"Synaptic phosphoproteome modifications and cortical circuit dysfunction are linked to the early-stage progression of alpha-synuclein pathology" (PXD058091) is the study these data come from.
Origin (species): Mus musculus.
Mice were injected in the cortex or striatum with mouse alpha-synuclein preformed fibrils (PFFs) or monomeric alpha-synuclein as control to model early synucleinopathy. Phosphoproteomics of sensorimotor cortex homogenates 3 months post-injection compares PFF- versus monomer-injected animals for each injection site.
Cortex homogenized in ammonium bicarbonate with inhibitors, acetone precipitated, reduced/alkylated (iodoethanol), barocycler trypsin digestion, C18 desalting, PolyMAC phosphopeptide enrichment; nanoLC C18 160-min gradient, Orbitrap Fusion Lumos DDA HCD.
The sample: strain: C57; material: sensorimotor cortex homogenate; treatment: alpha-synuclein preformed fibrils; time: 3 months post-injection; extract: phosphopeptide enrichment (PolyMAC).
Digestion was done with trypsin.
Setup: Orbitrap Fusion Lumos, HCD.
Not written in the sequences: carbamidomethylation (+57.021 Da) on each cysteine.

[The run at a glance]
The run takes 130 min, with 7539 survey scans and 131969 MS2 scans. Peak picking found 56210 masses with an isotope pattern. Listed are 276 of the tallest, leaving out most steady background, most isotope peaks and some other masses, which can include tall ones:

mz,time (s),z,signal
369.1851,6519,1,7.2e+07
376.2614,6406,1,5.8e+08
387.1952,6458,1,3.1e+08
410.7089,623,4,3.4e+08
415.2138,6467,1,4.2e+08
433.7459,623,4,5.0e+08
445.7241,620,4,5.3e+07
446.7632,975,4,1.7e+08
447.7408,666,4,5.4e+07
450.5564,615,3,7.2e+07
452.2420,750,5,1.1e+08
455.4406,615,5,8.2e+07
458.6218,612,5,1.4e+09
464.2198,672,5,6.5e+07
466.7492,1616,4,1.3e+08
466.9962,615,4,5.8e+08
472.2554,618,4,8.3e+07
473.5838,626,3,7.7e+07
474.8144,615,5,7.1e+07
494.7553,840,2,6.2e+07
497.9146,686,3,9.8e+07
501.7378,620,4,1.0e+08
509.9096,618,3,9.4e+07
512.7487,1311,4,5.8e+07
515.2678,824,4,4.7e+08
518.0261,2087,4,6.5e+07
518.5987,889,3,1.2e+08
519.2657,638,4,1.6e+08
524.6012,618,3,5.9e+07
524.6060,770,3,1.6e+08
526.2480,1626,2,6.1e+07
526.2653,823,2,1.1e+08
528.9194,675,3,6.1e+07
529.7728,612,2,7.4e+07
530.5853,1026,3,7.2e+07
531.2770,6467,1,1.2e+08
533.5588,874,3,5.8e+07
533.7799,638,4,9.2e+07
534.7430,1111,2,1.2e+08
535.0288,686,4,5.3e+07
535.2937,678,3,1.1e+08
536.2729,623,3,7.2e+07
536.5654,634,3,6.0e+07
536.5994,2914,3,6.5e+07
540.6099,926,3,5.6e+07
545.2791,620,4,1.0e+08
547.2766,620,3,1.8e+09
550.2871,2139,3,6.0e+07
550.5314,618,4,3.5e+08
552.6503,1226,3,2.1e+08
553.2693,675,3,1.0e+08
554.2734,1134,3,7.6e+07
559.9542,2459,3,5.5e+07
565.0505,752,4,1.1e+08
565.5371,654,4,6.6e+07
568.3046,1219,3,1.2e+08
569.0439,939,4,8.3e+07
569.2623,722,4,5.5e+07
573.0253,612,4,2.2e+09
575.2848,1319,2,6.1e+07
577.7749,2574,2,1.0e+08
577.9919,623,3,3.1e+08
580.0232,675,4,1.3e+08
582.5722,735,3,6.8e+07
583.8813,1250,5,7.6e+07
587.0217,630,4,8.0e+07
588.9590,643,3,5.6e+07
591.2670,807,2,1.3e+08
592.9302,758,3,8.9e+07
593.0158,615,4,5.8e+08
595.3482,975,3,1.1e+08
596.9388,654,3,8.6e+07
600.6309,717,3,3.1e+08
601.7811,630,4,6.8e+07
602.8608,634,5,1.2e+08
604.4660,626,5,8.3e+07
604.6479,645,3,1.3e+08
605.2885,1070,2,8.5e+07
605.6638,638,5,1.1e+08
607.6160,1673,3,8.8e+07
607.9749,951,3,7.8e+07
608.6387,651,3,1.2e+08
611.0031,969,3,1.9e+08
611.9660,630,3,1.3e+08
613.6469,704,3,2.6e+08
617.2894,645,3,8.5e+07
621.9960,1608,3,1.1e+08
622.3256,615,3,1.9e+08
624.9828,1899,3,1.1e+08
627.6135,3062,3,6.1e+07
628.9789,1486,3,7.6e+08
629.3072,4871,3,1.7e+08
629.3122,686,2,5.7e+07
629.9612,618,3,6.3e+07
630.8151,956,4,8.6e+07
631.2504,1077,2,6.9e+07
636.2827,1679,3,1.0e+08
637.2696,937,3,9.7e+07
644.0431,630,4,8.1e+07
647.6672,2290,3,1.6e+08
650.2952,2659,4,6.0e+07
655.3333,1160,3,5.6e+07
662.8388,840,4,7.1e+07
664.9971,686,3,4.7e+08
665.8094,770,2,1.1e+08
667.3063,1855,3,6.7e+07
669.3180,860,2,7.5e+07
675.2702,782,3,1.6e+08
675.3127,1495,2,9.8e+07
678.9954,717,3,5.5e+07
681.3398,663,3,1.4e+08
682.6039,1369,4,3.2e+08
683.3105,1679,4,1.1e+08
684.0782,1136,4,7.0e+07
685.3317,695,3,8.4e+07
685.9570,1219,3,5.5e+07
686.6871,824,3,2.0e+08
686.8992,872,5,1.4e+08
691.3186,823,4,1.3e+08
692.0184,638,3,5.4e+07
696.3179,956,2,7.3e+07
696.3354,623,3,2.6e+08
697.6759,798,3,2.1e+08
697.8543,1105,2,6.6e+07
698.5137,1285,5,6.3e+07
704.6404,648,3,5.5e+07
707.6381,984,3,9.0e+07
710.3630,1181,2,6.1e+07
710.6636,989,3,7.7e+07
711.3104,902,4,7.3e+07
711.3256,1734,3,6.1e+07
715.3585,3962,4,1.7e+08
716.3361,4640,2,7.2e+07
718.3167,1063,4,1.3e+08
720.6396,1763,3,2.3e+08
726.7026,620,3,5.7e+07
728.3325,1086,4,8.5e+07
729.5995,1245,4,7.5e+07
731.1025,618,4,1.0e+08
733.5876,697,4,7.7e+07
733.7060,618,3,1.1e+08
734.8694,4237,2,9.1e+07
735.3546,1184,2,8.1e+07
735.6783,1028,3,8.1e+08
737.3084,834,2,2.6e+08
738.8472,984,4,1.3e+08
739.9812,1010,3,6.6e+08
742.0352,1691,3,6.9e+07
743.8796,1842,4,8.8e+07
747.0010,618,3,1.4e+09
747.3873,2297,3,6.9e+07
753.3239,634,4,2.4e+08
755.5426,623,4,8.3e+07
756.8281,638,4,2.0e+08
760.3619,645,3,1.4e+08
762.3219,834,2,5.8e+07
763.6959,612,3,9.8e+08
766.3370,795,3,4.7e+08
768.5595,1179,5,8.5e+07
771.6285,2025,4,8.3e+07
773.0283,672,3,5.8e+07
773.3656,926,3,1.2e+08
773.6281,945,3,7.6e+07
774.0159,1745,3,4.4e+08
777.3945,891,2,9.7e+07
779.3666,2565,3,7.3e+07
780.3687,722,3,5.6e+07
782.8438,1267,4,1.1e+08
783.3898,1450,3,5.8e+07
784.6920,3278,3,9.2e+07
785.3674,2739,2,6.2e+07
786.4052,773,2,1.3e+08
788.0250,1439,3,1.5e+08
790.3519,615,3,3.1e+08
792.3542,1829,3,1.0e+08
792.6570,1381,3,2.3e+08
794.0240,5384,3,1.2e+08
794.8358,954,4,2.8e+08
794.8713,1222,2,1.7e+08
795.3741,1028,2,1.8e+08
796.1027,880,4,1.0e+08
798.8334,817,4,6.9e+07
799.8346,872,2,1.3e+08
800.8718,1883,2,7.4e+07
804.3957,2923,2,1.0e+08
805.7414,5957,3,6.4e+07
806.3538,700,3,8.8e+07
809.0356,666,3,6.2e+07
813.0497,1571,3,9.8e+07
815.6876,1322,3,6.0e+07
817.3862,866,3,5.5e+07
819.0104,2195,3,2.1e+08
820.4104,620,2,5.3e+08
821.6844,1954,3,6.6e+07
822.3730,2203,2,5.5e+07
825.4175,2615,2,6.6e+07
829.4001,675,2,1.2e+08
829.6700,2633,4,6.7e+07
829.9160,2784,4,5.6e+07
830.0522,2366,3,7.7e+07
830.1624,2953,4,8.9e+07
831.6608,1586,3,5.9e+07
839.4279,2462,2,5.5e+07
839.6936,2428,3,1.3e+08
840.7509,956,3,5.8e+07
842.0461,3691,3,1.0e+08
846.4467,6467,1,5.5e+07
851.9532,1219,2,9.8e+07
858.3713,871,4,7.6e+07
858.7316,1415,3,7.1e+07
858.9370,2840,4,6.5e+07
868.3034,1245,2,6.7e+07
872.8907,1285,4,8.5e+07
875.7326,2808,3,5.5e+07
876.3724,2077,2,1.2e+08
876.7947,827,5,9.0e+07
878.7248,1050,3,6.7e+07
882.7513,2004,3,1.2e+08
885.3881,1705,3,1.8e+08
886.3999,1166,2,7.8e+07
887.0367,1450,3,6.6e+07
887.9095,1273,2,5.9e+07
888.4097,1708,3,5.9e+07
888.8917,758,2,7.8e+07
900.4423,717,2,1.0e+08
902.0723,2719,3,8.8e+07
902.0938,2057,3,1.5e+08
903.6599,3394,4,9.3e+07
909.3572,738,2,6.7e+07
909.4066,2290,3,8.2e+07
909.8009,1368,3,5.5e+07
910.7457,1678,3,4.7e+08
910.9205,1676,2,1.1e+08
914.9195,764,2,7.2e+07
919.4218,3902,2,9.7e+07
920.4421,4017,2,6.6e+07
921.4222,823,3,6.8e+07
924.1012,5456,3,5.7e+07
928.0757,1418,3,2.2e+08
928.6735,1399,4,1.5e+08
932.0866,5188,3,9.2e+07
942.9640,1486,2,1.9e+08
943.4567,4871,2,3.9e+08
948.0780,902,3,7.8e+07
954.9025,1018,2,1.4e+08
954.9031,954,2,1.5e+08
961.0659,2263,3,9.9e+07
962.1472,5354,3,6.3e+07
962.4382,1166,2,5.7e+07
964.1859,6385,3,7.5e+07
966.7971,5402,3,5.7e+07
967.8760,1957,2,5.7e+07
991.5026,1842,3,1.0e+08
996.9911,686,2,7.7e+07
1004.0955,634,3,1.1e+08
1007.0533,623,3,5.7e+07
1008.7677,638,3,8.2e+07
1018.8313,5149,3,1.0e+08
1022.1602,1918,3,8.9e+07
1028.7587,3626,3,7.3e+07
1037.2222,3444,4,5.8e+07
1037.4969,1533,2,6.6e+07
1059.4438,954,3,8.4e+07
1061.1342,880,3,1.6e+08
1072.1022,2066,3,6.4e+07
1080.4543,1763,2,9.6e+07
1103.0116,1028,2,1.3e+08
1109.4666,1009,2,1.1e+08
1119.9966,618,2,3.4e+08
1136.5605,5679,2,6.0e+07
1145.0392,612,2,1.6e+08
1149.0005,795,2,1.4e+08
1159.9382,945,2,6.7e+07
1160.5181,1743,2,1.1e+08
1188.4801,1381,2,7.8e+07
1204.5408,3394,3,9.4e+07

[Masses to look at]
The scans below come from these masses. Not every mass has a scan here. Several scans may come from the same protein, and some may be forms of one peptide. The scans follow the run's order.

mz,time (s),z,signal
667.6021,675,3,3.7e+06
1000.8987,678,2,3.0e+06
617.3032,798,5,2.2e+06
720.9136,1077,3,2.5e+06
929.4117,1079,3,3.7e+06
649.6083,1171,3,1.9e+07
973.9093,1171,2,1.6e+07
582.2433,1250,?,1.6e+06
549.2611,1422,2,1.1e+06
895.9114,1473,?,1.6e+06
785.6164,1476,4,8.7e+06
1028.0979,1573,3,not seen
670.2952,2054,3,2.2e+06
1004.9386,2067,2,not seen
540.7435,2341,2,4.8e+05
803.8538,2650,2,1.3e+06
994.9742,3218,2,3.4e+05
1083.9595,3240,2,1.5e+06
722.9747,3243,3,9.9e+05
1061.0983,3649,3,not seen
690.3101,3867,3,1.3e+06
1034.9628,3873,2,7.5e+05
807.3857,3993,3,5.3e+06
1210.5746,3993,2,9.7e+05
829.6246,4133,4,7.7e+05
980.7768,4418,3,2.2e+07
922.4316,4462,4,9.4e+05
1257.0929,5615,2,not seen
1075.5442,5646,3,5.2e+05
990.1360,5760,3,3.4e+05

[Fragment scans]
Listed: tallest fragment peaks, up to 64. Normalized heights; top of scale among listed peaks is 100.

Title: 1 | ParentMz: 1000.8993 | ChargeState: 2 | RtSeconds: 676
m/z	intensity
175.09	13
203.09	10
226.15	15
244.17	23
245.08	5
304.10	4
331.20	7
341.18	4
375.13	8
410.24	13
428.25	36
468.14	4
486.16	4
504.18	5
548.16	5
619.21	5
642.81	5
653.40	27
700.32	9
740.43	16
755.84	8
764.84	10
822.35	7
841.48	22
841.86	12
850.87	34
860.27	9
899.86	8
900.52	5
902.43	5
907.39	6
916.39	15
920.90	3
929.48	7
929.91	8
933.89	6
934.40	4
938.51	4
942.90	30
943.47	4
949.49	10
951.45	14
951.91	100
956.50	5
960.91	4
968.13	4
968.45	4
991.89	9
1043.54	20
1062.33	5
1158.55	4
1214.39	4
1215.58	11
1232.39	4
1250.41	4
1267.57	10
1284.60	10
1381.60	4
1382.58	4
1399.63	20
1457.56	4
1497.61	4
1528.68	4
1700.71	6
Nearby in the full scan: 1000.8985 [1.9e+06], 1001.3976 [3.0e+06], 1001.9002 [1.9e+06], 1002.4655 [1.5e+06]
Suggested sequence: AMGDEDS[+79.9663]GDSDTSPKPSPK
Estimated probability: 0.99
Source protein: Disks large-associated protein 1 (Dlgap1, Q9D415)
Peak annotations:
175.09: a2
203.09: b2
226.15: y2-H2O
244.17: y2
245.08: DE internal
304.10: MGD internal
331.20: y3
375.13: b4
410.24: y4-H2O
428.25: y4
504.18: b5
619.21: b6
642.81: y13-H3PO4 2+
653.40: y6
700.32: y14-H3PO4 2+
740.43: y7
764.84: y15-H3PO4 2+
822.35: y16-H3PO4 2+
841.48: y8
850.87: y17-H3PO4 2+
860.27: b9-H3PO4
899.86: y17 2+
916.39: y18-H3PO4 2+
951.91: parent-H3PO4 2+
956.50: y9
991.89: parent-H2O 2+
1043.54: y10
1062.33: b11-H3PO4
1215.58: y12
1250.41: b13-H3PO4
1284.60: y13-H3PO4
1382.58: y13
1399.63: y14-H3PO4
1497.61: y14
1528.68: y15-H3PO4

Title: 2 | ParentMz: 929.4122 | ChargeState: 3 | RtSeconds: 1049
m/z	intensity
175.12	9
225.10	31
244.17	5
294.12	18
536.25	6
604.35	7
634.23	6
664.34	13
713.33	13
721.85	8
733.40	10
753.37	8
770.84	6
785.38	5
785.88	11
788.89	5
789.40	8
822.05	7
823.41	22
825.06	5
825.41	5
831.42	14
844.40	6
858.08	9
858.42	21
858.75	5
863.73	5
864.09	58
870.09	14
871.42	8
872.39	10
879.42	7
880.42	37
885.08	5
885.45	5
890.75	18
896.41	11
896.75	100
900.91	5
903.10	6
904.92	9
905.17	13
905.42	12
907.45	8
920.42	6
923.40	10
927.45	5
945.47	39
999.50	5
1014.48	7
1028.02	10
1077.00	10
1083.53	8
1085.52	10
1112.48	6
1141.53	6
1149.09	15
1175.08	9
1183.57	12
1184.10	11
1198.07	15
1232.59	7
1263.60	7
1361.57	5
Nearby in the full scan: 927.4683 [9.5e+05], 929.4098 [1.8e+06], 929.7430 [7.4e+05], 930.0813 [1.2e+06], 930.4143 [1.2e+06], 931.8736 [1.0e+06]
Suggested sequence: SHS[+79.9663]LEGPSKGSVN[+0.9840]GGKAS[+79.9663]PDESQTLR
Estimated probability: 0.90
Source protein: Disks large-associated protein 1 (Dlgap1, Q9D415)
Peak annotations:
175.12: y1
225.10: b2
294.12: b3-H3PO4
536.25: b5-H3PO4
604.35: y5
634.23: b5
664.34: y13-H3PO4 2+
713.33: y13 2+
721.85: y14-H3PO4 2+
733.40: y6
753.37: b16-H3PO4 2+
770.84: y14 2+
788.89: b17-H3PO4 2+
789.40: b17-H3PO4 2+ isotope
872.39: b18-H3PO4 2+
896.75: parent-H3PO4 3+
923.40: parent-H2O 3+
927.45: y8-H2O
945.47: y8
999.50: y20-H3PO4 2+
1014.48: y9-H3PO4
1028.02: y21-H3PO4 2+
1077.00: y21 2+
1085.52: y10-H3PO4
1112.48: y9
1141.53: y22 2+
1149.09: y23-H3PO4 2+
1198.07: y23 2+
1232.59: y24-H3PO4 2+
1263.60: b13-H3PO4
1361.57: b13

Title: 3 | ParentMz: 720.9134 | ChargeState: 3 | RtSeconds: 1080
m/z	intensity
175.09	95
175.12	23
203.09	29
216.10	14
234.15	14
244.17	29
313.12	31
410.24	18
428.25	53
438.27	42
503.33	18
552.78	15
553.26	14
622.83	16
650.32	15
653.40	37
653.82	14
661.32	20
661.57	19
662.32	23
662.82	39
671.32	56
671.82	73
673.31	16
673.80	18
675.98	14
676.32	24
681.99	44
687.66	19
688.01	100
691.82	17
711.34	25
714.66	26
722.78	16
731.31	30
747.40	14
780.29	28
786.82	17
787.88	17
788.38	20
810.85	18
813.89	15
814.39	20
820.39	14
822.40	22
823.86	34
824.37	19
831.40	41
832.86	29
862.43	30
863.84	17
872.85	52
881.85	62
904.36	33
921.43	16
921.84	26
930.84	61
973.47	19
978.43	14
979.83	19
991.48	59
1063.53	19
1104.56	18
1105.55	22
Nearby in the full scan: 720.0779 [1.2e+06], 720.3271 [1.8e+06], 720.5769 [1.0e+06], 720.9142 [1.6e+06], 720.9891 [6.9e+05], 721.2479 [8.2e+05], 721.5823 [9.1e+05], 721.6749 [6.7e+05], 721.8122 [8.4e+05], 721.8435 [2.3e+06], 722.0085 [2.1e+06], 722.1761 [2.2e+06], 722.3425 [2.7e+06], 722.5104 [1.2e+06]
Against scan 1, the neutral mass is about 159.93 Da heavier. Shared peaks include scan 1's b2, y2, y4 and y6. Moved by the same mass, divided by the ion's charge: that scan's y17 2+ to 979.83.
Suggested sequence: AMGDEDS[+79.9663]GDS[+79.9663]DTS[+79.9663]PKPSPK
Estimated probability: 0.60
Lower-ranked matches: AMGDEDS[+79.9663]GDSDT[+79.9663]S[+79.9663]PKPSPK (confidence 0.15); AMGDEDSGDS[+79.9663]DT[+79.9663]S[+79.9663]PKPSPK (confidence 0.05); AMGDEDS[+79.9663]GDS[+79.9663]DT[+79.9663]SPKPSPK (confidence 0.05)
Source protein: Disks large-associated protein 1 (Dlgap1, Q9D415)
Peak annotations (top candidate):
175.09: a2
203.09: b2
244.17: y2
410.24: y4-H2O
428.25: y4
653.40: y6
722.78: y13-H3PO4 2+
780.29: y14-H3PO4 2+
930.84: y17-H3PO4 2+
979.83: y17 2+

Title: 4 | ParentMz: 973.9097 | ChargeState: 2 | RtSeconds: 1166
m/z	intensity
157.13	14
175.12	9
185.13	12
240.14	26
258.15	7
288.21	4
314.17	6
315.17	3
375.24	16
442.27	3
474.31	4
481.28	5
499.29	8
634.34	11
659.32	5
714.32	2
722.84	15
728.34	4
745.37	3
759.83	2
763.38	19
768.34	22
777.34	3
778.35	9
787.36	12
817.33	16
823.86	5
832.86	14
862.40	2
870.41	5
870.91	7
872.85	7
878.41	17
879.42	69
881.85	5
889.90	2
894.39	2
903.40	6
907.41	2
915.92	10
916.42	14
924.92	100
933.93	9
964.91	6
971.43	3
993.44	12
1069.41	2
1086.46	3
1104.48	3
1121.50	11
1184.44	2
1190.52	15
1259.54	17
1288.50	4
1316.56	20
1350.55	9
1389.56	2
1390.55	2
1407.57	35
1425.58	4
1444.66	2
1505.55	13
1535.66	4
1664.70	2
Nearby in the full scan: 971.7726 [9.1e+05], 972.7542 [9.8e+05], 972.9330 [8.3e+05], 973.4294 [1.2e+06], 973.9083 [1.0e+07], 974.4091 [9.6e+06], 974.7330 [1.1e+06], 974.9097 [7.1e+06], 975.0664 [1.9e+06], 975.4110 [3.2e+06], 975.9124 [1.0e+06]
Suggested sequence: AIEKGCS[+79.9663]QDDECVSLR
Estimated probability: 0.99
Source protein: Disks large-associated protein 1 (Dlgap1, Q9D415)
Peak annotations:
157.13: a2
175.12: y1
185.13: b2
240.14: EK-H2O internal
258.15: EK internal
288.21: y2
314.17: b3
315.17: EKG internal
375.24: y3
442.27: b4
474.31: y4
481.28: b5-H2O
499.29: b5
634.34: y5
659.32: b6
728.34: b7-H3PO4
745.37: y6-H2O
763.38: y6
768.34: y13-H3PO4 2+
817.33: y13 2+
832.86: y14-H3PO4 2+
872.85: y14-H2O 2+
878.41: y7
881.85: y14 2+
924.92: parent-H3PO4 2+
964.91: parent-H2O 2+
971.43: b9-H3PO4
993.44: y8
1069.41: b9
1086.46: b10-H3PO4
1104.48: y9-NH3
1121.50: y9
1184.44: b10
1190.52: y10-H3PO4
1288.50: y10
1350.55: y11-H3PO4
1407.57: y12-H3PO4
1505.55: y12
1535.66: y13-H3PO4

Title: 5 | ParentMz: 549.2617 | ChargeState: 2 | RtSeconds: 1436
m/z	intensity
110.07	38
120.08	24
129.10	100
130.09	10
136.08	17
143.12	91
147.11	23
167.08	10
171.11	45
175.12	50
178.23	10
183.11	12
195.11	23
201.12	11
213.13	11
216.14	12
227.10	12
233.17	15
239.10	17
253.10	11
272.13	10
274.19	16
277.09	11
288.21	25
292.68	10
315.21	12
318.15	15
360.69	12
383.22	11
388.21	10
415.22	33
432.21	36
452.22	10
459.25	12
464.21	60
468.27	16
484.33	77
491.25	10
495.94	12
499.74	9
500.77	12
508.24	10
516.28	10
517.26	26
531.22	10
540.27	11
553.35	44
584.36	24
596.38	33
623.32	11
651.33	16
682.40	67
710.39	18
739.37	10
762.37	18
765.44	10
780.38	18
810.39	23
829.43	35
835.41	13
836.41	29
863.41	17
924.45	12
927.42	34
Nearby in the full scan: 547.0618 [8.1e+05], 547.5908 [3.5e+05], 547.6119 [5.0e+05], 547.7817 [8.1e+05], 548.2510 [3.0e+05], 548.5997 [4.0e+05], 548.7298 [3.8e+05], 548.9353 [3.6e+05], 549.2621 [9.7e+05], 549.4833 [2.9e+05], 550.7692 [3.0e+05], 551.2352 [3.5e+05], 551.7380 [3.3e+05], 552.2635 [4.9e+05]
Suggested sequence: GIM[+15.9949]ES[+79.9663]PIVR
Estimated probability: 0.99
Source protein: MAGUK p55 subfamily member 2 (Mpp2, Q9WV34)
Peak annotations:
143.12: a2
171.11: b2
175.12: y1
274.19: y2
277.09: M[+15.9949]E internal
318.15: b3
415.22: y7-H3PO4 2+
432.21: y7-CH4SO 2+
464.21: y7 2+
484.33: y4
517.26: parent-CH4SO 2+
553.35: y5-H3PO4
651.33: y5
682.40: y6-H3PO4
762.37: y6-H2O
780.38: y6
829.43: y7-H3PO4
863.41: y7-CH4SO
927.42: y7

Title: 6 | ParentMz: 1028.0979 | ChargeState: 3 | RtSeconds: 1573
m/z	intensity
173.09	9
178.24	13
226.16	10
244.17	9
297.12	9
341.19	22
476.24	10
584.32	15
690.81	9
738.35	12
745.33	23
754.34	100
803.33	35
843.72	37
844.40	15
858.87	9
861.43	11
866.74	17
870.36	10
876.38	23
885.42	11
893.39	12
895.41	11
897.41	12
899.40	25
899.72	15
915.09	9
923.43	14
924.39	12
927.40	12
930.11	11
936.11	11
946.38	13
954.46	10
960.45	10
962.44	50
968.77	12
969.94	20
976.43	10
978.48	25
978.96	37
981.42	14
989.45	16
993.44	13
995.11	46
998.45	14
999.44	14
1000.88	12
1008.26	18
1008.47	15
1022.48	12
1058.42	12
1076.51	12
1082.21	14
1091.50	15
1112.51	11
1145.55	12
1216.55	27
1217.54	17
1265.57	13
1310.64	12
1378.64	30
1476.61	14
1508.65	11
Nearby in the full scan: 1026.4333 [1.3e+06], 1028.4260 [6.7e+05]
Suggested sequence: TGEPS[+79.9663]PPHDVLHEPPDTVS[+79.9663]DDDKDHGK via the M+1 peak
Estimated probability: 0.65
Lower-ranked matches: T[+79.9663]GEPSPPHDVLHEPPDTVS[+79.9663]DDDKDHGK via the M+1 peak (confidence 0.10); TGEPS[+79.9663]PPHDVLHEPPDT[+79.9663]VSDDDKDHGK via the M+1 peak (confidence 0.10)
Source protein: RalA-binding protein 1 (Ralbp1, Q62172)
Peak annotations (top candidate):
341.19: y3
584.32: y5
738.35: b14-H3PO4 2+
754.34: y14-H3PO4 2+
803.33: y14 2+
844.40: b16-H3PO4 2+
893.39: b16 2+
993.44: b18 2+
995.11: parent-H3PO4 3+
999.44: b10-H3PO4
1216.55: y22-H3PO4 2+
1265.57: y22 2+
1378.64: b13-H3PO4
1476.61: b13

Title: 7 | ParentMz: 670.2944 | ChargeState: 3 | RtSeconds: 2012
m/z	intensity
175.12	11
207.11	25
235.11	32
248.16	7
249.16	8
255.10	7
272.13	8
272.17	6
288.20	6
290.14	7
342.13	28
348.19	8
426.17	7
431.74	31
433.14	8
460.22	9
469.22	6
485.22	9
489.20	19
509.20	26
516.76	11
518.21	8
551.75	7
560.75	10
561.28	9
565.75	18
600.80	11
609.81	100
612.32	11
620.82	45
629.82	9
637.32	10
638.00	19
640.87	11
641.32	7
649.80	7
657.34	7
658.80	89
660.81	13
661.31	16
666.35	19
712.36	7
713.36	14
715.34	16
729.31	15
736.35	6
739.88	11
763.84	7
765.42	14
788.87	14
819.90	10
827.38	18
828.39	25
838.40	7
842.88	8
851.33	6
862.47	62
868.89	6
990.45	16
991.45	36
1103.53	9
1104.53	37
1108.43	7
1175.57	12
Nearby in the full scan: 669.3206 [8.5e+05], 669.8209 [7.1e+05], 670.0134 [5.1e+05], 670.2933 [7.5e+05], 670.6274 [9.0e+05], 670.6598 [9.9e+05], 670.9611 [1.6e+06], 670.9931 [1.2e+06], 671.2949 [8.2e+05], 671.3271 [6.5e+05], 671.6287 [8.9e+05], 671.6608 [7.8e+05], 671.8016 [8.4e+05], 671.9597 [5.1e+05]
Suggested sequence: [+42.0106]-TECFLPPSSS[+79.9663]PSEHRR
Estimated probability: 0.55
Lower-ranked matches: [+42.0106]-TECFLPPS[+79.9663]SSPSEHRR (confidence 0.15); [+42.0106]-TECFLPPSS[+79.9663]SPSEHRR (confidence 0.15)
Source protein: RalA-binding protein 1 (Ralbp1, Q62172)
Peak annotations (top candidate):
175.12: y1
255.10: b2-H2O
272.13: PSS internal
433.14: b3
561.28: y10-H3PO4 2+
609.81: y11-H3PO4 2+
649.80: y11-H2O 2+
658.80: y11 2+
666.35: y5-H2O
715.34: y12 2+
739.88: y13-H3PO4 2+
788.87: y13 2+
819.90: y14-H3PO4 2+
868.89: y14 2+
Likely co-fragmented peptide: YALYDATYETK, 2+, precursor 669.32. Ions: b2 235.11, y2 248.16, b3 348.19, y5 641.32, y6 712.36, y7 827.38, y8 990.45, y9 1103.53

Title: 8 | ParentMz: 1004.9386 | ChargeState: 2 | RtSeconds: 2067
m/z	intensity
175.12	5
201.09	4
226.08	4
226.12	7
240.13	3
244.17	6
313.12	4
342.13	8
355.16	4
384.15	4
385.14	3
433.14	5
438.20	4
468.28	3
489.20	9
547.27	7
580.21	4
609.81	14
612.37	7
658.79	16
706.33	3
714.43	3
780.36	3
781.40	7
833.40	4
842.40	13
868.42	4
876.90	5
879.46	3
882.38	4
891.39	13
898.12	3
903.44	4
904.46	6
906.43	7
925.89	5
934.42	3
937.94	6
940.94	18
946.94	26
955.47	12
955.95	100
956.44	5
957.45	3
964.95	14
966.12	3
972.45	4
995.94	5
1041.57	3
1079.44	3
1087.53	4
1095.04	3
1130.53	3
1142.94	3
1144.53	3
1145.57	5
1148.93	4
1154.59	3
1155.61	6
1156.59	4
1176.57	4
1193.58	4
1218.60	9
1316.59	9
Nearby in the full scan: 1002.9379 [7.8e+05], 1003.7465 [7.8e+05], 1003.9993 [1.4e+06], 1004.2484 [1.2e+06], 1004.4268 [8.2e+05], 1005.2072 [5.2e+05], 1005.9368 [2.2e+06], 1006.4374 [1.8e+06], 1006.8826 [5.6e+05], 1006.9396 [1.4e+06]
Suggested sequence: [+42.0106]-TECFLPPSSS[+79.9663]PSEHRR
Estimated probability: 0.45
Lower-ranked matches: [+42.0106]-TECFLPPS[+79.9663]SSPSEHRR (confidence 0.35); [+42.0106]-TECFLPPSS[+79.9663]SPSEHRR (confidence 0.05)
Source protein: RalA-binding protein 1 (Ralbp1, Q62172)
Peak annotations (top candidate):
175.12: y1
433.14: b3
468.28: y3
580.21: b4
609.81: y11-H3PO4 2+
658.79: y11 2+
706.33: y12-H2O 2+
780.36: y13-NH3 2+
781.40: y6
955.95: parent-H3PO4 2+
956.44: b8-H2O
995.94: parent-H2O 2+
1218.60: y11-H3PO4
1316.59: y11

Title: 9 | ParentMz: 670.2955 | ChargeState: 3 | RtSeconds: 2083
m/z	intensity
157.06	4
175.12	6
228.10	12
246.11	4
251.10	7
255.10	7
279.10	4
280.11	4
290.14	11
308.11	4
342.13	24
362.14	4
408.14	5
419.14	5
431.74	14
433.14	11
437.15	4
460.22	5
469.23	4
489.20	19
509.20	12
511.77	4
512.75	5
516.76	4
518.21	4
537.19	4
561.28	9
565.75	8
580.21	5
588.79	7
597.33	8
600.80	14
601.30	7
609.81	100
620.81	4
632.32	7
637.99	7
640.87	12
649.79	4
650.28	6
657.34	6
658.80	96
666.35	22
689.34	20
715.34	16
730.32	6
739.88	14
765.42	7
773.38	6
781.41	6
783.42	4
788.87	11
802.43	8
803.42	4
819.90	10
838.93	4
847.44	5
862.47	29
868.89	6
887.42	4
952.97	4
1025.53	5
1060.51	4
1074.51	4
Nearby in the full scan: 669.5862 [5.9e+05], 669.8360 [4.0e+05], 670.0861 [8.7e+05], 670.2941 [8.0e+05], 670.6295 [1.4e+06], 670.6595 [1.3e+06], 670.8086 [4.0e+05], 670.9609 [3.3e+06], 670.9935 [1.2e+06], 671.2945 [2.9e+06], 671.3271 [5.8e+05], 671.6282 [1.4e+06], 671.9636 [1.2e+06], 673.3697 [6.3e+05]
Suggested sequence: [+42.0106]-TECFLPPSSS[+79.9663]PSEHRR
Estimated probability: 0.50
Lower-ranked matches: [+42.0106]-TECFLPPS[+79.9663]SSPSEHRR (confidence 0.30); [+42.0106]-TECFLPPSS[+79.9663]SPSEHRR (confidence 0.20)
Source protein: RalA-binding protein 1 (Ralbp1, Q62172)
Peak annotations (top candidate):
175.12: y1
255.10: b2-H2O
280.11: CF-CO internal
308.11: CF internal
419.14: ECF-H2O internal
433.14: b3
437.15: ECF internal
512.75: y9-H3PO4 2+
561.28: y10-H3PO4 2+
580.21: b4
597.33: y4
609.81: y11-H3PO4 2+
649.79: y11-H2O 2+
650.28: y11-NH3 2+
658.80: y11 2+
666.35: y5-H2O
715.34: y12 2+
739.88: y13-H3PO4 2+
781.41: y6
788.87: y13 2+
819.90: y14-H3PO4 2+
868.89: y14 2+

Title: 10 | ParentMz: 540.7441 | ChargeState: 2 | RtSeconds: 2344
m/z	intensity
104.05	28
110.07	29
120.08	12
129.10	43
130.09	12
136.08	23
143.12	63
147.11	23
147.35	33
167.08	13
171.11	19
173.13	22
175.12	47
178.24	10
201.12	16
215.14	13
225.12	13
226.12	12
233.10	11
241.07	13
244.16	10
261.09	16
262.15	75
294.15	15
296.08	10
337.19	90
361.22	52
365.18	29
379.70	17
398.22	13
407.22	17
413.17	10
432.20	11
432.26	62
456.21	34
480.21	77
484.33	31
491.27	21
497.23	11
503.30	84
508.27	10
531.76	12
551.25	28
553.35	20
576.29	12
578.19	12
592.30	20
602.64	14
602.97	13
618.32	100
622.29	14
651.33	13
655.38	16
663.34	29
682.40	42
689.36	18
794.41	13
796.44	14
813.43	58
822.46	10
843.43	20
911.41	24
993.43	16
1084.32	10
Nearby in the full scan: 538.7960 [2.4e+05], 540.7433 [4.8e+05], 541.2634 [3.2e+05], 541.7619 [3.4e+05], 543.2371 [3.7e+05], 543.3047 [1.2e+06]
Suggested sequence: [-17.0265]-QLS[+79.9663]ADAAVSR
Estimated probability: 0.99
Source protein: Protein phosphatase 1 regulatory subunit 29 (Elfn2, Q68FM6)
Peak annotations:
175.12: y1
225.12: b2
262.15: y2
294.15: b3-H3PO4
361.22: y3
365.18: b4-H3PO4
379.70: y8-H3PO4 2+
432.26: y4
480.21: b5-H3PO4
503.30: y5
551.25: b6-H3PO4
578.19: b5
618.32: y6
689.36: y7

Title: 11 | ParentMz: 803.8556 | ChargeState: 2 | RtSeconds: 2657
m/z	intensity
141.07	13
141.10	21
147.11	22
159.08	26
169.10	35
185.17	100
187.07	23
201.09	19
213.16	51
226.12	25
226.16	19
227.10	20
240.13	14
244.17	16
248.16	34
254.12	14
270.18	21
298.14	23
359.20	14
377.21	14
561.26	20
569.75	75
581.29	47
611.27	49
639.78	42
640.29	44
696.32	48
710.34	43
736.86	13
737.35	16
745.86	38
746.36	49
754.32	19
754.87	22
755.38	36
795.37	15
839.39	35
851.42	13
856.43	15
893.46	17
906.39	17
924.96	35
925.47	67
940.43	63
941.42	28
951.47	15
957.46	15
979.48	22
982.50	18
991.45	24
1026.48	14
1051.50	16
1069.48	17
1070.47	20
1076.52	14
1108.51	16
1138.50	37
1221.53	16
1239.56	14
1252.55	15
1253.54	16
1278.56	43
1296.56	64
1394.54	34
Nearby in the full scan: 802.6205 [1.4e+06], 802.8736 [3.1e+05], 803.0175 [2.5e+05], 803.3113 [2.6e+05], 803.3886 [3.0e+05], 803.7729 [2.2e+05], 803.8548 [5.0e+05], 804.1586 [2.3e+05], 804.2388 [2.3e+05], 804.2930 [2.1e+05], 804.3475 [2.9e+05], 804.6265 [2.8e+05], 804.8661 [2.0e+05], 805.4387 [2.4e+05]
Suggested sequence: VLGTS[+79.9663]ETEEGFETK
Estimated probability: 0.98
Source protein: Rab11 family-interacting protein 5 (Rab11fip5, Q6ZQ33)
Peak annotations:
147.11: y1
185.17: a2
213.16: b2
248.16: y2
270.18: b3
359.20: y3-H2O
377.21: y3
569.75: y10-H3PO4 2+
581.29: y5
710.34: y6
754.32: y13 2+
754.87: parent-H3PO4 2+
839.39: y7
940.43: y8
1069.48: y9
1070.47: y9 isotope
1138.50: y10-H3PO4
1296.56: y12-H3PO4
1394.54: y12

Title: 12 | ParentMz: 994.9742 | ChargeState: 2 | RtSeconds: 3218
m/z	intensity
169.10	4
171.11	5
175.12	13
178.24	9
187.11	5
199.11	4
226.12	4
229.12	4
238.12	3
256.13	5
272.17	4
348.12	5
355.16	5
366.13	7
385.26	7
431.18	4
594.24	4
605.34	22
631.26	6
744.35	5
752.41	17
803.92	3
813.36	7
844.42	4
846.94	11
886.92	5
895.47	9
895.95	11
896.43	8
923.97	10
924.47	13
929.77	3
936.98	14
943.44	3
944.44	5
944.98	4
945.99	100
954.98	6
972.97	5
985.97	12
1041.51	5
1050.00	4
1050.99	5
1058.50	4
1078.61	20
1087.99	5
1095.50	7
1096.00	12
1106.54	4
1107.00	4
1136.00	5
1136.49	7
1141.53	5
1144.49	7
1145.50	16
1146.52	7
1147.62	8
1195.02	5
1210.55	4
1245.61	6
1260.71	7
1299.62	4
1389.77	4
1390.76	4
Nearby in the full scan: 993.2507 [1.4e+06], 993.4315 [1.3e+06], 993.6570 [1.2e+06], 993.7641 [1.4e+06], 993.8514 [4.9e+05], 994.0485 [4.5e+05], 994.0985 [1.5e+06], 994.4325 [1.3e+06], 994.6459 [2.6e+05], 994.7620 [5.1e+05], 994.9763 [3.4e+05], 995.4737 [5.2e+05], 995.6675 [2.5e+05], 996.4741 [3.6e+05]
Suggested sequence: TPSSEEIS[+79.9663]PTKFPGLYR
Estimated probability: 0.99
Source protein: RalA-binding protein 1 (Ralbp1, Q62172)
Peak annotations:
171.11: a2
175.12: y1
199.11: b2
355.16: b4-H2O
605.34: y5
631.26: b6
752.41: y6
813.36: b8-H3PO4
846.94: y15-H3PO4 2+
886.92: y15-H2O 2+
895.47: y16-H3PO4 2+
945.99: parent-H3PO4 2+
985.97: parent-H2O 2+
1078.61: y9
1147.62: y10-H3PO4
1245.61: y10
1260.71: y11-H3PO4
1389.77: y12-H3PO4

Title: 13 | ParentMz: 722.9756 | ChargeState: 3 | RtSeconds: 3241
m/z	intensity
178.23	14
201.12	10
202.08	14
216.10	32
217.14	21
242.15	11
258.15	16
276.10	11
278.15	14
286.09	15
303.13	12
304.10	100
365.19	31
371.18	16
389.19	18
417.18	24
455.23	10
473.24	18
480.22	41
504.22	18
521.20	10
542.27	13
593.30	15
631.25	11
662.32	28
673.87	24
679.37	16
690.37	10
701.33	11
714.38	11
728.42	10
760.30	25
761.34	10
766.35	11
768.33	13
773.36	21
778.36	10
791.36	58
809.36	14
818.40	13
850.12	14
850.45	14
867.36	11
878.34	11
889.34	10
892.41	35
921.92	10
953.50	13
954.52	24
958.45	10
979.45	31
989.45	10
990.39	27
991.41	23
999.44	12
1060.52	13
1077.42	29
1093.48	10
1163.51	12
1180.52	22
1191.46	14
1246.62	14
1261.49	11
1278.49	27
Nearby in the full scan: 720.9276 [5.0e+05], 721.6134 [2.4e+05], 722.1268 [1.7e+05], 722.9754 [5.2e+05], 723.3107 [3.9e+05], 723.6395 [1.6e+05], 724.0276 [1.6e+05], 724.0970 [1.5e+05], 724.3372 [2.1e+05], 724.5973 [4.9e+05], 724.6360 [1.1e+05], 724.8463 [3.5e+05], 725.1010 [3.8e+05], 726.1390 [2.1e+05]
Suggested sequence: GDMISQSGLSNSTES[+79.9663]LDSMK
Estimated probability: 0.99
Source protein: Disks large-associated protein 1 (Dlgap1, Q9D415)
Peak annotations:
201.12: IS internal
202.08: SN internal
216.10: SQ internal
258.15: SGL internal
276.10: a3
278.15: y2
286.09: b3-H2O
303.13: SQS internal
304.10: b3
365.19: y3
389.19: a4
417.18: b4
480.22: y4
504.22: b5
593.30: y5
631.25: y11-NH3 2+
662.32: y6-H3PO4
760.30: y6
768.33: y14 2+
791.36: y7-H3PO4
867.36: y16-NH3 2+
889.34: y7
892.41: y8-H3PO4
979.45: y9-H3PO4
990.39: y8
1077.42: y9
1093.48: y10-H3PO4
1180.52: y11-H3PO4
1191.46: y10
1278.49: y11

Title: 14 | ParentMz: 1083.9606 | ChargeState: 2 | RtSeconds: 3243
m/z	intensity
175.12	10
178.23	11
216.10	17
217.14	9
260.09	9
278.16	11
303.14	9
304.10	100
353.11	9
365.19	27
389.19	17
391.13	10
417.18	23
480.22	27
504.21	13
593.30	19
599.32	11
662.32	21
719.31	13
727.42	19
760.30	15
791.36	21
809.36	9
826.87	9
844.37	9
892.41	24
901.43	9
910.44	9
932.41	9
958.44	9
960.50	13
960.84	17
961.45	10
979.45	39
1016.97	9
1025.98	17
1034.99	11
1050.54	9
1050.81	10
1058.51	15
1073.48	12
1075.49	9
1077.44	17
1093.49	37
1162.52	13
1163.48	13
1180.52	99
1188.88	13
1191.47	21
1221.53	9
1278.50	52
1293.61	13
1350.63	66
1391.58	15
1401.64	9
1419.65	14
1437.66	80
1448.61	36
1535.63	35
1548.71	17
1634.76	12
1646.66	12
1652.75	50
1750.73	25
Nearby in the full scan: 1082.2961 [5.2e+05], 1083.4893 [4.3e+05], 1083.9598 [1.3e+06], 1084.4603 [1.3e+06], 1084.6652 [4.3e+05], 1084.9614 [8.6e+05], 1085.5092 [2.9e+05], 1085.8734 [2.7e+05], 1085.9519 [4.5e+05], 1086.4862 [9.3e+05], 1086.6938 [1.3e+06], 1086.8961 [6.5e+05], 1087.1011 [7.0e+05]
The same neutral mass as scan 13, at another charge and at about the same time. Recurring here: that scan's y2, y3, y4, y5, y6, y9, y10 and y11.
Suggested sequence: GDMISQSGLSNSTES[+79.9663]LDSMK
Estimated probability: 0.99
Source protein: Disks large-associated protein 1 (Dlgap1, Q9D415)
Peak annotations:
216.10: SQ internal
278.16: y2
304.10: b3
365.19: y3
389.19: a4
417.18: b4
480.22: y4
504.21: b5
593.30: y5
662.32: y6-H3PO4
719.31: b7
760.30: y6
791.36: y7-H3PO4
826.87: y16-H3PO4 2+
892.41: y8-H3PO4
932.41: y17 2+
958.44: b10-H2O
979.45: y9-H3PO4
1073.48: b11-NH3
1077.44: y9
1093.49: y10-H3PO4
1180.52: y11-H3PO4
1191.47: y10
1278.50: y11
1293.61: y12-H3PO4
1350.63: y13-H3PO4
1391.58: y12
1437.66: y14-H3PO4
1448.61: y13
1535.63: y14
1646.66: y15-NH3
1652.75: y16-H3PO4
1750.73: y16

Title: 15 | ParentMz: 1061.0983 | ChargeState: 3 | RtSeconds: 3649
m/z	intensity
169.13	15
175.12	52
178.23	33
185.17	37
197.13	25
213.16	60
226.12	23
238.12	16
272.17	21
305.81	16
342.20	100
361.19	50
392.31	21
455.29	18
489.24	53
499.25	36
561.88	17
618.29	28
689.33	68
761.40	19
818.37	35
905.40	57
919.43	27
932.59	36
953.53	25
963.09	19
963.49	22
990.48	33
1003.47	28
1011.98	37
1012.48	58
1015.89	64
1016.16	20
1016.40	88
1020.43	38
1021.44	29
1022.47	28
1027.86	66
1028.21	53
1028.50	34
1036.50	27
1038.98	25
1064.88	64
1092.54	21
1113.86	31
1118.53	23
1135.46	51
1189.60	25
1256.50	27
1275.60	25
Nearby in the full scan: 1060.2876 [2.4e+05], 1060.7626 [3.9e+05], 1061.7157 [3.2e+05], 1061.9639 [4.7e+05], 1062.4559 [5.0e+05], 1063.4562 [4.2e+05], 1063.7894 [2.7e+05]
Suggested sequence: LVELPVSSQPS[+79.9663]AEDS[+79.9663]DTEDDSEAEQGER via the M+2 peak
Estimated probability: 0.35
Lower-ranked matches: LVELPVSSQPSAEDS[+79.9663]DT[+79.9663]EDDSEAEQGER via the M+2 peak (confidence 0.35); LVELPVSSQPS[+79.9663]AEDSDT[+79.9663]EDDSEAEQGER via the M+2 peak (confidence 0.15)
Source protein: E3 ubiquitin-protein ligase HERC2 (Herc2, Q4U2R1)
Peak annotations (top candidate):
169.13: PV-CO internal
175.12: y1
185.17: a2
197.13: PV internal
213.16: b2
226.12: QP internal
342.20: b3
361.19: y3
455.29: b4
489.24: y4
499.25: PVSSQ internal
618.29: y5
689.33: y6
818.37: y7
905.40: y8
953.53: b9
1020.43: y9
1064.88: y19-H3PO4 2+
1135.46: y10

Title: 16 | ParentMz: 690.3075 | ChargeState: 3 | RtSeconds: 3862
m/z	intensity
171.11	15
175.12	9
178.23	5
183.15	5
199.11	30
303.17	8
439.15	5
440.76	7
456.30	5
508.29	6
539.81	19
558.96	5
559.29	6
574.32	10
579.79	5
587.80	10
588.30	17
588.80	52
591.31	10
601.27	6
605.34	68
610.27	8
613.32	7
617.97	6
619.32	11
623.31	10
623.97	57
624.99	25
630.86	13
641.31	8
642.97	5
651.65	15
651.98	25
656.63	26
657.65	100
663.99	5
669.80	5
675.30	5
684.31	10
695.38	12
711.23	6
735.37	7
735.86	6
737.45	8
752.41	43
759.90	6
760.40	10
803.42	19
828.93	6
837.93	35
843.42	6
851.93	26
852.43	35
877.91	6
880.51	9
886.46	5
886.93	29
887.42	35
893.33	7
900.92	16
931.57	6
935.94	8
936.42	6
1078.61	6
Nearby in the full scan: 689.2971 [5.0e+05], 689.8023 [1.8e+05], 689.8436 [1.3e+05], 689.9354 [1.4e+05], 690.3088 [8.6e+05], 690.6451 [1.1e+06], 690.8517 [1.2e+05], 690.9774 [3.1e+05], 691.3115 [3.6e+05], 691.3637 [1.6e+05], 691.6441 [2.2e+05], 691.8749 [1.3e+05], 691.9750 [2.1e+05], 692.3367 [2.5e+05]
Compared with scan 12, this peptide measures about 79.97 Da heavier. Shared peaks include that scan's b2, y1, y5, y6 and y9. Moved by the same mass: that scan's b6 to 711.23.
Suggested sequence: TPS[+79.9663]SEEIS[+79.9663]PTKFPGLYR
Estimated probability: 0.85
Lower-ranked matches: TPSS[+79.9663]EEIS[+79.9663]PTKFPGLYR (confidence 0.10)
Source protein: RalA-binding protein 1 (Ralbp1, Q62172)
Peak annotations (top candidate):
171.11: a2
175.12: y1
199.11: b2
303.17: y5 2+
440.76: y7 2+
508.29: y4
539.81: y9 2+
574.32: y10-H3PO4 2+
605.34: y5
610.27: b11-H3PO4 2+
623.31: y10 2+
630.86: y11-H3PO4 2+
656.63: y16 3+
657.65: parent-H3PO4 3+
684.31: parent-H2O 3+
695.38: y12-H3PO4 2+
711.23: b6
735.86: y12-NH3 2+
752.41: y6
759.90: y13-H3PO4 2+
760.40: y13-H3PO4 2+ isotope
803.42: y14-H3PO4 2+
880.51: y7
886.93: y15-H3PO4 2+
887.42: y15-H3PO4 2+ isotope
893.33: b8-H3PO4
1078.61: y9

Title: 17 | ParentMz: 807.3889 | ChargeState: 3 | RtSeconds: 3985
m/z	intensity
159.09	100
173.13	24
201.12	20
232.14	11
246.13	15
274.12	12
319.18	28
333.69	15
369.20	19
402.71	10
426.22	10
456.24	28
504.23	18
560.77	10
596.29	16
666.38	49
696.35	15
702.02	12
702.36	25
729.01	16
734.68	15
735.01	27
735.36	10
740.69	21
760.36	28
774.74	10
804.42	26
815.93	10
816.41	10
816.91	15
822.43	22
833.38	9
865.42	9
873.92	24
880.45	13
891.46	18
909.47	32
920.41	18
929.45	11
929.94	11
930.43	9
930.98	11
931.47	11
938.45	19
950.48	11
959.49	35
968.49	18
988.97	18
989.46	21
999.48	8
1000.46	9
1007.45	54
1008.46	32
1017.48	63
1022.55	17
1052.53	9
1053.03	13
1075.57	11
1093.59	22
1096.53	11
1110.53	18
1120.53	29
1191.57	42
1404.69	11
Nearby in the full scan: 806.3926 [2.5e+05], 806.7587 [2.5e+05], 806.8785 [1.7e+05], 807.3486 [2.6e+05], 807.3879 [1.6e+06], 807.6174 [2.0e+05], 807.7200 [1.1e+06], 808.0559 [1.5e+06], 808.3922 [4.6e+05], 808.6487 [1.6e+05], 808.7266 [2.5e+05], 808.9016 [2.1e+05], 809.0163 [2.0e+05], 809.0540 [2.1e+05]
Suggested sequence: LSWGTENLDNVALSSS[+79.9663]PIHSGR
Estimated probability: 0.98
Source protein: Ankyrin 2, brain (Ank2, A0A1D5RLB2)
Peak annotations:
159.09: imm W
173.13: a2
201.12: b2
232.14: y2
246.13: SW-CO internal
274.12: SW internal
319.18: y3
333.69: y6 2+
369.20: b3-H2O
426.22: b4-H2O
456.24: y4
504.23: y9 2+
560.77: y10 2+
596.29: y11 2+
666.38: y6
740.69: y20 3+
760.36: y14 2+
774.74: parent-H3PO4 3+
816.91: y15 2+
822.43: y8-H3PO4
833.38: y7
865.42: y16-NH3 2+
873.92: y16 2+
909.47: y9-H3PO4
920.41: y8
929.45: y17-H2O 2+
929.94: y17-NH3 2+
938.45: y17 2+
968.49: y19-H3PO4 2+
988.97: y18 2+
1007.45: y9
1008.46: y19-H2O 2+
1017.48: y19 2+
1022.55: y10-H3PO4
1093.59: y11-H3PO4
1110.53: y20 2+
1120.53: y10
1191.57: y11
1404.69: y13

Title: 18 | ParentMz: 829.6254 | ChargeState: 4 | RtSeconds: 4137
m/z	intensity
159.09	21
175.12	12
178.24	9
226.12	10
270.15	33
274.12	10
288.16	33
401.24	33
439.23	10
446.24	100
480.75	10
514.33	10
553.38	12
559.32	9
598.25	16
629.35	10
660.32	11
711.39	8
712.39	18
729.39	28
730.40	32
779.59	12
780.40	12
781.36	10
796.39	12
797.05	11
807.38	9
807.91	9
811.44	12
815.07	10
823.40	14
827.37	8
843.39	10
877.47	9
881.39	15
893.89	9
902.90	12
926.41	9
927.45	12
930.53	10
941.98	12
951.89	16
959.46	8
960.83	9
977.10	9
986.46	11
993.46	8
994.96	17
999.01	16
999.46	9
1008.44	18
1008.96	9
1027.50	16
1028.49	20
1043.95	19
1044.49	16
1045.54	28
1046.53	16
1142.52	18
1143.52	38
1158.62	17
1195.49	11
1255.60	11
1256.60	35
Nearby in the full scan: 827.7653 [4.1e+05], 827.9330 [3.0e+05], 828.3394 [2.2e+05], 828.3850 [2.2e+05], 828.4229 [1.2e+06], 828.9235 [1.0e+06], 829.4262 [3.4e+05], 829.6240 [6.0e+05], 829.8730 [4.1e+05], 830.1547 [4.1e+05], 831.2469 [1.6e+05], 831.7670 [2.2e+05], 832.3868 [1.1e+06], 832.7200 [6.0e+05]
Suggested sequence: LSWGTENLDNVALSSS[+79.9663]PIHSGRSS[+79.9663]PCLDR
Estimated probability: 0.50
Lower-ranked matches: LSWGTENLDNVALSSS[+79.9663]PIHSGRS[+79.9663]SPCLDR (confidence 0.10); LSWGTENLDNVALSSS[+79.9663]PIHS[+79.9663]GRSSPCLDR (confidence 0.10); LSWGTENLDNVALSS[+79.9663]SPIHSGRSS[+79.9663]PCLDR (confidence 0.05)
Source protein: Ankyrin 2, brain (Ank2, A0A1D5RLB2), if the peptide is right
Peak annotations (top candidate):
159.09: imm W
175.12: y1
660.32: y5
779.59: y27 4+
781.36: y13 2+
881.39: y23 3+
902.90: y16-H3PO4 2+
951.89: y16 2+
977.10: y26 3+
994.96: y18-H3PO4 2+
999.46: b9-NH3
1008.44: y17 2+
1043.95: y18 2+
1044.49: y19-H3PO4 2+

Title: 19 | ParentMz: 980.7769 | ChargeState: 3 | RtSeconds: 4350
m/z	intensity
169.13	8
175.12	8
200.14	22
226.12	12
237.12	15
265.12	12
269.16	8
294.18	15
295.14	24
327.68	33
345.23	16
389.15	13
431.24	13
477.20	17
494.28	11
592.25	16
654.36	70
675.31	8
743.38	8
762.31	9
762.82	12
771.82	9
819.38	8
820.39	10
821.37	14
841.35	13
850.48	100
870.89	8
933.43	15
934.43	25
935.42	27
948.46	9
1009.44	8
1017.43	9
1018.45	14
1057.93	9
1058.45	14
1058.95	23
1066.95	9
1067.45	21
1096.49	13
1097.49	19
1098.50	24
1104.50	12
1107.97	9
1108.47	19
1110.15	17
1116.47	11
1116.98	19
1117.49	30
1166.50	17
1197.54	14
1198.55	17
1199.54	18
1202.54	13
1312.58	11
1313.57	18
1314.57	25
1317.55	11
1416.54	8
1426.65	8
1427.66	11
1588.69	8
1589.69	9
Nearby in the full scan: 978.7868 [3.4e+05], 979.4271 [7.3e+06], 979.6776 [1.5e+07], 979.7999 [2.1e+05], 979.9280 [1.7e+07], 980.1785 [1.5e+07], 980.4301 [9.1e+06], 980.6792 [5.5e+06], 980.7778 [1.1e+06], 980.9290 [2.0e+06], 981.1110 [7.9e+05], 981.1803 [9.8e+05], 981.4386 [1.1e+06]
Suggested sequence: TYET[+79.9663]PPPS[+79.9663]PGLDPTFSNQPVPPDAVR via the M+1 peak
Estimated probability: 0.60
Lower-ranked matches: TYET[+79.9663]PPPSPGLDPTFS[+79.9663]NQPVPPDAVR via the M+1 peak (confidence 0.15); TYETPPPS[+79.9663]PGLDPTFS[+79.9663]NQPVPPDAVR via the M+1 peak (confidence 0.10)
Source protein: MAGUK p55 subfamily member 2 (Mpp2, Q9WV34), if the peptide is right
Peak annotations (top candidate):
175.12: y1
237.12: a2
265.12: b2
294.18: PVP internal
327.68: y6 2+
345.23: y3
477.20: b4-H3PO4
654.36: y6
675.31: PTFSNQ internal
850.48: y8
1317.55: b12-H3PO4

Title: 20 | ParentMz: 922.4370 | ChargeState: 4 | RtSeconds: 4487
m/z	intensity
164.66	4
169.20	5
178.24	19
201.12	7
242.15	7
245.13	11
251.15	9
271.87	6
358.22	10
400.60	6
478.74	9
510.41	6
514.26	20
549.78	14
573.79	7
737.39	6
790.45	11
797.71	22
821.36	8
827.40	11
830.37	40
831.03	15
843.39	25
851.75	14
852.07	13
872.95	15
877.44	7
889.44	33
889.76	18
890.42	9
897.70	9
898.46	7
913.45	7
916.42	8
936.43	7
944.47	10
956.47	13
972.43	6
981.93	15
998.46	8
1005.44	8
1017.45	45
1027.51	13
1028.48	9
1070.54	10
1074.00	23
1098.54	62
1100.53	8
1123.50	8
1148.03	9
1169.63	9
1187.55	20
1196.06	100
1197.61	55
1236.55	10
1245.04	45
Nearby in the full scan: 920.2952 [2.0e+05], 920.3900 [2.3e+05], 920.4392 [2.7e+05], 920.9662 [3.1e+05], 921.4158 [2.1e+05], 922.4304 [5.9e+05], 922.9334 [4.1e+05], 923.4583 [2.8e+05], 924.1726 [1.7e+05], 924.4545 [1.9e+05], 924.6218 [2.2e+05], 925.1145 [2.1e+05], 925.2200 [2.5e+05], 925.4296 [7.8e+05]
Suggested sequence: IRAEEEDLAAVPFLAS[+79.9663]DNEEEEDDKGSTGSLIR via the M+1 peak
Estimated probability: 0.55
Lower-ranked matches: IRAEEEDLAAVPFLASDNEEEEDDKGSTGS[+79.9663]LIR via the M+1 peak (confidence 0.15); IRAEEEDLAAVPFLASDNEEEEDDKGS[+79.9663]TGSLIR via the M+1 peak (confidence 0.10); IRAEEEDLAAVPFLASDNEEEEDDKGST[+79.9663]GSLIR via the M+1 peak (confidence 0.10)
Source protein: E3 ubiquitin-protein ligase HERC2 (Herc2, Q4U2R1)
Peak annotations (top candidate):
201.12: SL internal
242.15: AAV internal
245.13: PF internal
358.22: y7-H2O 2+
478.74: b8 2+
514.26: b9 2+
549.78: b10 2+
790.45: y8
830.37: y22 3+
843.39: b7
897.70: parent-H3PO4 4+
956.47: b8
981.93: y18-H3PO4 2+
1017.45: y19-H3PO4 2+
1027.51: b9
1074.00: y20-H3PO4 2+
1098.54: b10
1169.63: a11
1196.06: y22-H3PO4 2+
1197.61: b11
1236.55: y22-NH3 2+
1245.04: y22 2+

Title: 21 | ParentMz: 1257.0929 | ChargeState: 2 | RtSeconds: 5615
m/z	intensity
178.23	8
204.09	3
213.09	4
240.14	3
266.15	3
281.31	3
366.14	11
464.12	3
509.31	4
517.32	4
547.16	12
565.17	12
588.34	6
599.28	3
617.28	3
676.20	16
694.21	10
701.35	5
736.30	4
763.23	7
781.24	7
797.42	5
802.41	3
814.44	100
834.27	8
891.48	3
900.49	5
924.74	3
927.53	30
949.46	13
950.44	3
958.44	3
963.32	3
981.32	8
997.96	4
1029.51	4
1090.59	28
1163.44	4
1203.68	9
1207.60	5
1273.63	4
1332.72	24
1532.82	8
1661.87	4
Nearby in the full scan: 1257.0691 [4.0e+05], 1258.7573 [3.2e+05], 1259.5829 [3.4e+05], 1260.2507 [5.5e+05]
Suggested sequence: [-17.0265]-QNS[+79.9663]ATESAESIEIYIPEAQTRL
Estimated probability: 0.90
Source protein: Disks large-associated protein 1 (Dlgap1, Q9D415)
Peak annotations:
366.14: b4-H3PO4
464.12: b4
517.32: y4
547.16: b5-H2O
565.17: b5
588.34: y5
676.20: b6-H2O
694.21: b6
763.23: b7-H2O
781.24: b7
797.42: y7-NH3
814.44: y7
834.27: b8-H2O
927.53: y8
963.32: b9-H2O
981.32: b9
1090.59: y9
1163.44: b11-H2O
1203.68: y10
1332.72: y11
1532.82: y13
1661.87: y14

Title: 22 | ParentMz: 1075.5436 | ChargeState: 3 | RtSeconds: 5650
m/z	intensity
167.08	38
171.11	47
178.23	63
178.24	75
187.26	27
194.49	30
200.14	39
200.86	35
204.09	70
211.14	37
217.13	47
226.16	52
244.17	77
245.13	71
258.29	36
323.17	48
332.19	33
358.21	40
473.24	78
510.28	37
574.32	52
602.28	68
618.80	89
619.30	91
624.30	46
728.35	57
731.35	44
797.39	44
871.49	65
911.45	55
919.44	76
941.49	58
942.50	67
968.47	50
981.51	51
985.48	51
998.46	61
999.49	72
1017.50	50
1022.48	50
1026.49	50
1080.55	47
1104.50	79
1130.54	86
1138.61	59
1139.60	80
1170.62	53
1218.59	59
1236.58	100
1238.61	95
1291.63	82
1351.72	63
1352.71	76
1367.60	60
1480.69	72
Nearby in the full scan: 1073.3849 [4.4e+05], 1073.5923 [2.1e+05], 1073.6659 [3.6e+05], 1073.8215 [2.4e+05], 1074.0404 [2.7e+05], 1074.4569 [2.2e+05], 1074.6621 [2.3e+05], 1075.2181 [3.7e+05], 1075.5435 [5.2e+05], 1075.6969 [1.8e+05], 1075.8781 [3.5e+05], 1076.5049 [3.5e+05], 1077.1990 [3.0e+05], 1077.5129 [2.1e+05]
Suggested sequence: unassigned

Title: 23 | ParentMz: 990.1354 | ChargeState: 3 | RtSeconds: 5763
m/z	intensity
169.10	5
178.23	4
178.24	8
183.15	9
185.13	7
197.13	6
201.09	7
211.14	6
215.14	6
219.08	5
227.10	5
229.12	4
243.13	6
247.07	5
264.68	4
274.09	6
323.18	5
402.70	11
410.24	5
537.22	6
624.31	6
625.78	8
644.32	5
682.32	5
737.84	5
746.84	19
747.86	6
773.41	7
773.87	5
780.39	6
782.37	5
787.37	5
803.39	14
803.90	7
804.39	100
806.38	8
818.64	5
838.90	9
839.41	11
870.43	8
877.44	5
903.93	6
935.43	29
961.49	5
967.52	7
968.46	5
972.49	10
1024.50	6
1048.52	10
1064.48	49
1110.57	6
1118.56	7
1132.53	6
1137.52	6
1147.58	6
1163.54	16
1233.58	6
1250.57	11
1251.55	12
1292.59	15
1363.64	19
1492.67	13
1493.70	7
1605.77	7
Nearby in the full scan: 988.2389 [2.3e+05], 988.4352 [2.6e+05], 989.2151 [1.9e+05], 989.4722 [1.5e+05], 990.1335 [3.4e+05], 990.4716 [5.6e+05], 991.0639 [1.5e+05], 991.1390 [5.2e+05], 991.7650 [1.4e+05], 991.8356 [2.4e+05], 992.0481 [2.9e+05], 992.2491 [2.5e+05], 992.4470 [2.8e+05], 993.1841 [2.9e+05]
Suggested sequence: PAEAPNCPLPSQTLENSEAPM[+15.9949]SQLQSR
Estimated probability: 0.35
Source protein: Isoform 3 of Septin-9 (Septin9, Q80UG5-3) (or a close relative), if the peptide is right
Peak annotations:
169.10: b2
682.32: y12 2+
737.84: y13-H2O 2+
746.84: y13 2+
803.39: y14 2+
1363.64: b13
1492.67: y13
1605.77: b15

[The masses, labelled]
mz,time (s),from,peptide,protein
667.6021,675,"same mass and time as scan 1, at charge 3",AMGDEDS[+79.9663]GDSDTSPKPSPK,Dlgap1
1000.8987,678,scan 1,AMGDEDS[+79.9663]GDSDTSPKPSPK,Dlgap1
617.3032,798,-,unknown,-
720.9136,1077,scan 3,AMGDEDS[+79.9663]GDS[+79.9663]DTS[+79.9663]PKPSPK (site uncertain),Dlgap1
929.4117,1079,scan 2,SHS[+79.9663]LEGPSKGSVN[+0.9840]GGKAS[+79.9663]PDESQTLR,Dlgap1
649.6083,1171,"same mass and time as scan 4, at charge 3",AIEKGCS[+79.9663]QDDECVSLR,Dlgap1
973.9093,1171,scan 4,AIEKGCS[+79.9663]QDDECVSLR,Dlgap1
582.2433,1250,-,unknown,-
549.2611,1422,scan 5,GIM[+15.9949]ES[+79.9663]PIVR,Mpp2
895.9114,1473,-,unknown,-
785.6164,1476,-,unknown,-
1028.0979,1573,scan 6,TGEPS[+79.9663]PPHDVLHEPPDTVS[+79.9663]DDDKDHGK via the M+1 peak (site uncertain),Ralbp1
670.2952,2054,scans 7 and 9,[+42.0106]-TECFLPPSSS[+79.9663]PSEHRR (site uncertain),Ralbp1
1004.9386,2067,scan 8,[+42.0106]-TECFLPPSSS[+79.9663]PSEHRR (site uncertain),Ralbp1
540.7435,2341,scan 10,[-17.0265]-QLS[+79.9663]ADAAVSR,Elfn2
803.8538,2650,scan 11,VLGTS[+79.9663]ETEEGFETK,Rab11fip5
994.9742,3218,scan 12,TPSSEEIS[+79.9663]PTKFPGLYR,Ralbp1
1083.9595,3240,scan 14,GDMISQSGLSNSTES[+79.9663]LDSMK,Dlgap1
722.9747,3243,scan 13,GDMISQSGLSNSTES[+79.9663]LDSMK,Dlgap1
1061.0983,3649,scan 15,LVELPVSSQPS[+79.9663]AEDS[+79.9663]DTEDDSEAEQGER via the M+2 peak (site uncertain),Herc2
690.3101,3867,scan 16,TPS[+79.9663]SEEIS[+79.9663]PTKFPGLYR (site uncertain),Ralbp1
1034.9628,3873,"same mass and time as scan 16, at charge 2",TPS[+79.9663]SEEIS[+79.9663]PTKFPGLYR (site uncertain),Ralbp1
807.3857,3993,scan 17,LSWGTENLDNVALSSS[+79.9663]PIHSGR,Ank2
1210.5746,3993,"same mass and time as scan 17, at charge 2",LSWGTENLDNVALSSS[+79.9663]PIHSGR,Ank2
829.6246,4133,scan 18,LSWGTENLDNVALSSS[+79.9663]PIHSGRSS[+79.9663]PCLDR (only a guess),"Ank2, if the peptide is right"
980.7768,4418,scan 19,TYET[+79.9663]PPPS[+79.9663]PGLDPTFSNQPVPPDAVR via the M+1 peak (uncertain),"Mpp2, if the peptide is right"
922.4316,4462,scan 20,IRAEEEDLAAVPFLAS[+79.9663]DNEEEEDDKGSTGSLIR via the M+1 peak (site uncertain),Herc2
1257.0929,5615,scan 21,[-17.0265]-QNS[+79.9663]ATESAESIEIYIPEAQTRL,Dlgap1
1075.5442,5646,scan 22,unknown,-
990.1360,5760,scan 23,PAEAPNCPLPSQTLENSEAPM[+15.9949]SQLQSR (only a guess),"Septin9 (or a close relative), if the peptide is right"

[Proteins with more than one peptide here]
- Scans 1, 2, 3, 4, 13, 14 and 21: 5 peptides of Disks large-associated protein 1 (Dlgap1, Q9D415). These scans cover residues 152-177, 356-374, 503-518, 594-613 and 971-992 of its 992 residues.
- Scans 6, 7, 8, 9, 12 and 16: 3 peptides of RalA-binding protein 1 (Ralbp1, Q62172). These scans cover residues 2-17 and 27-70 of its 648 residues.
- Scans 15 and 20: 2 peptides of E3 ubiquitin-protein ligase HERC2 (Herc2, Q4U2R1). These scans cover residues 1929-1956 and 2914-2946 of its 4836 residues.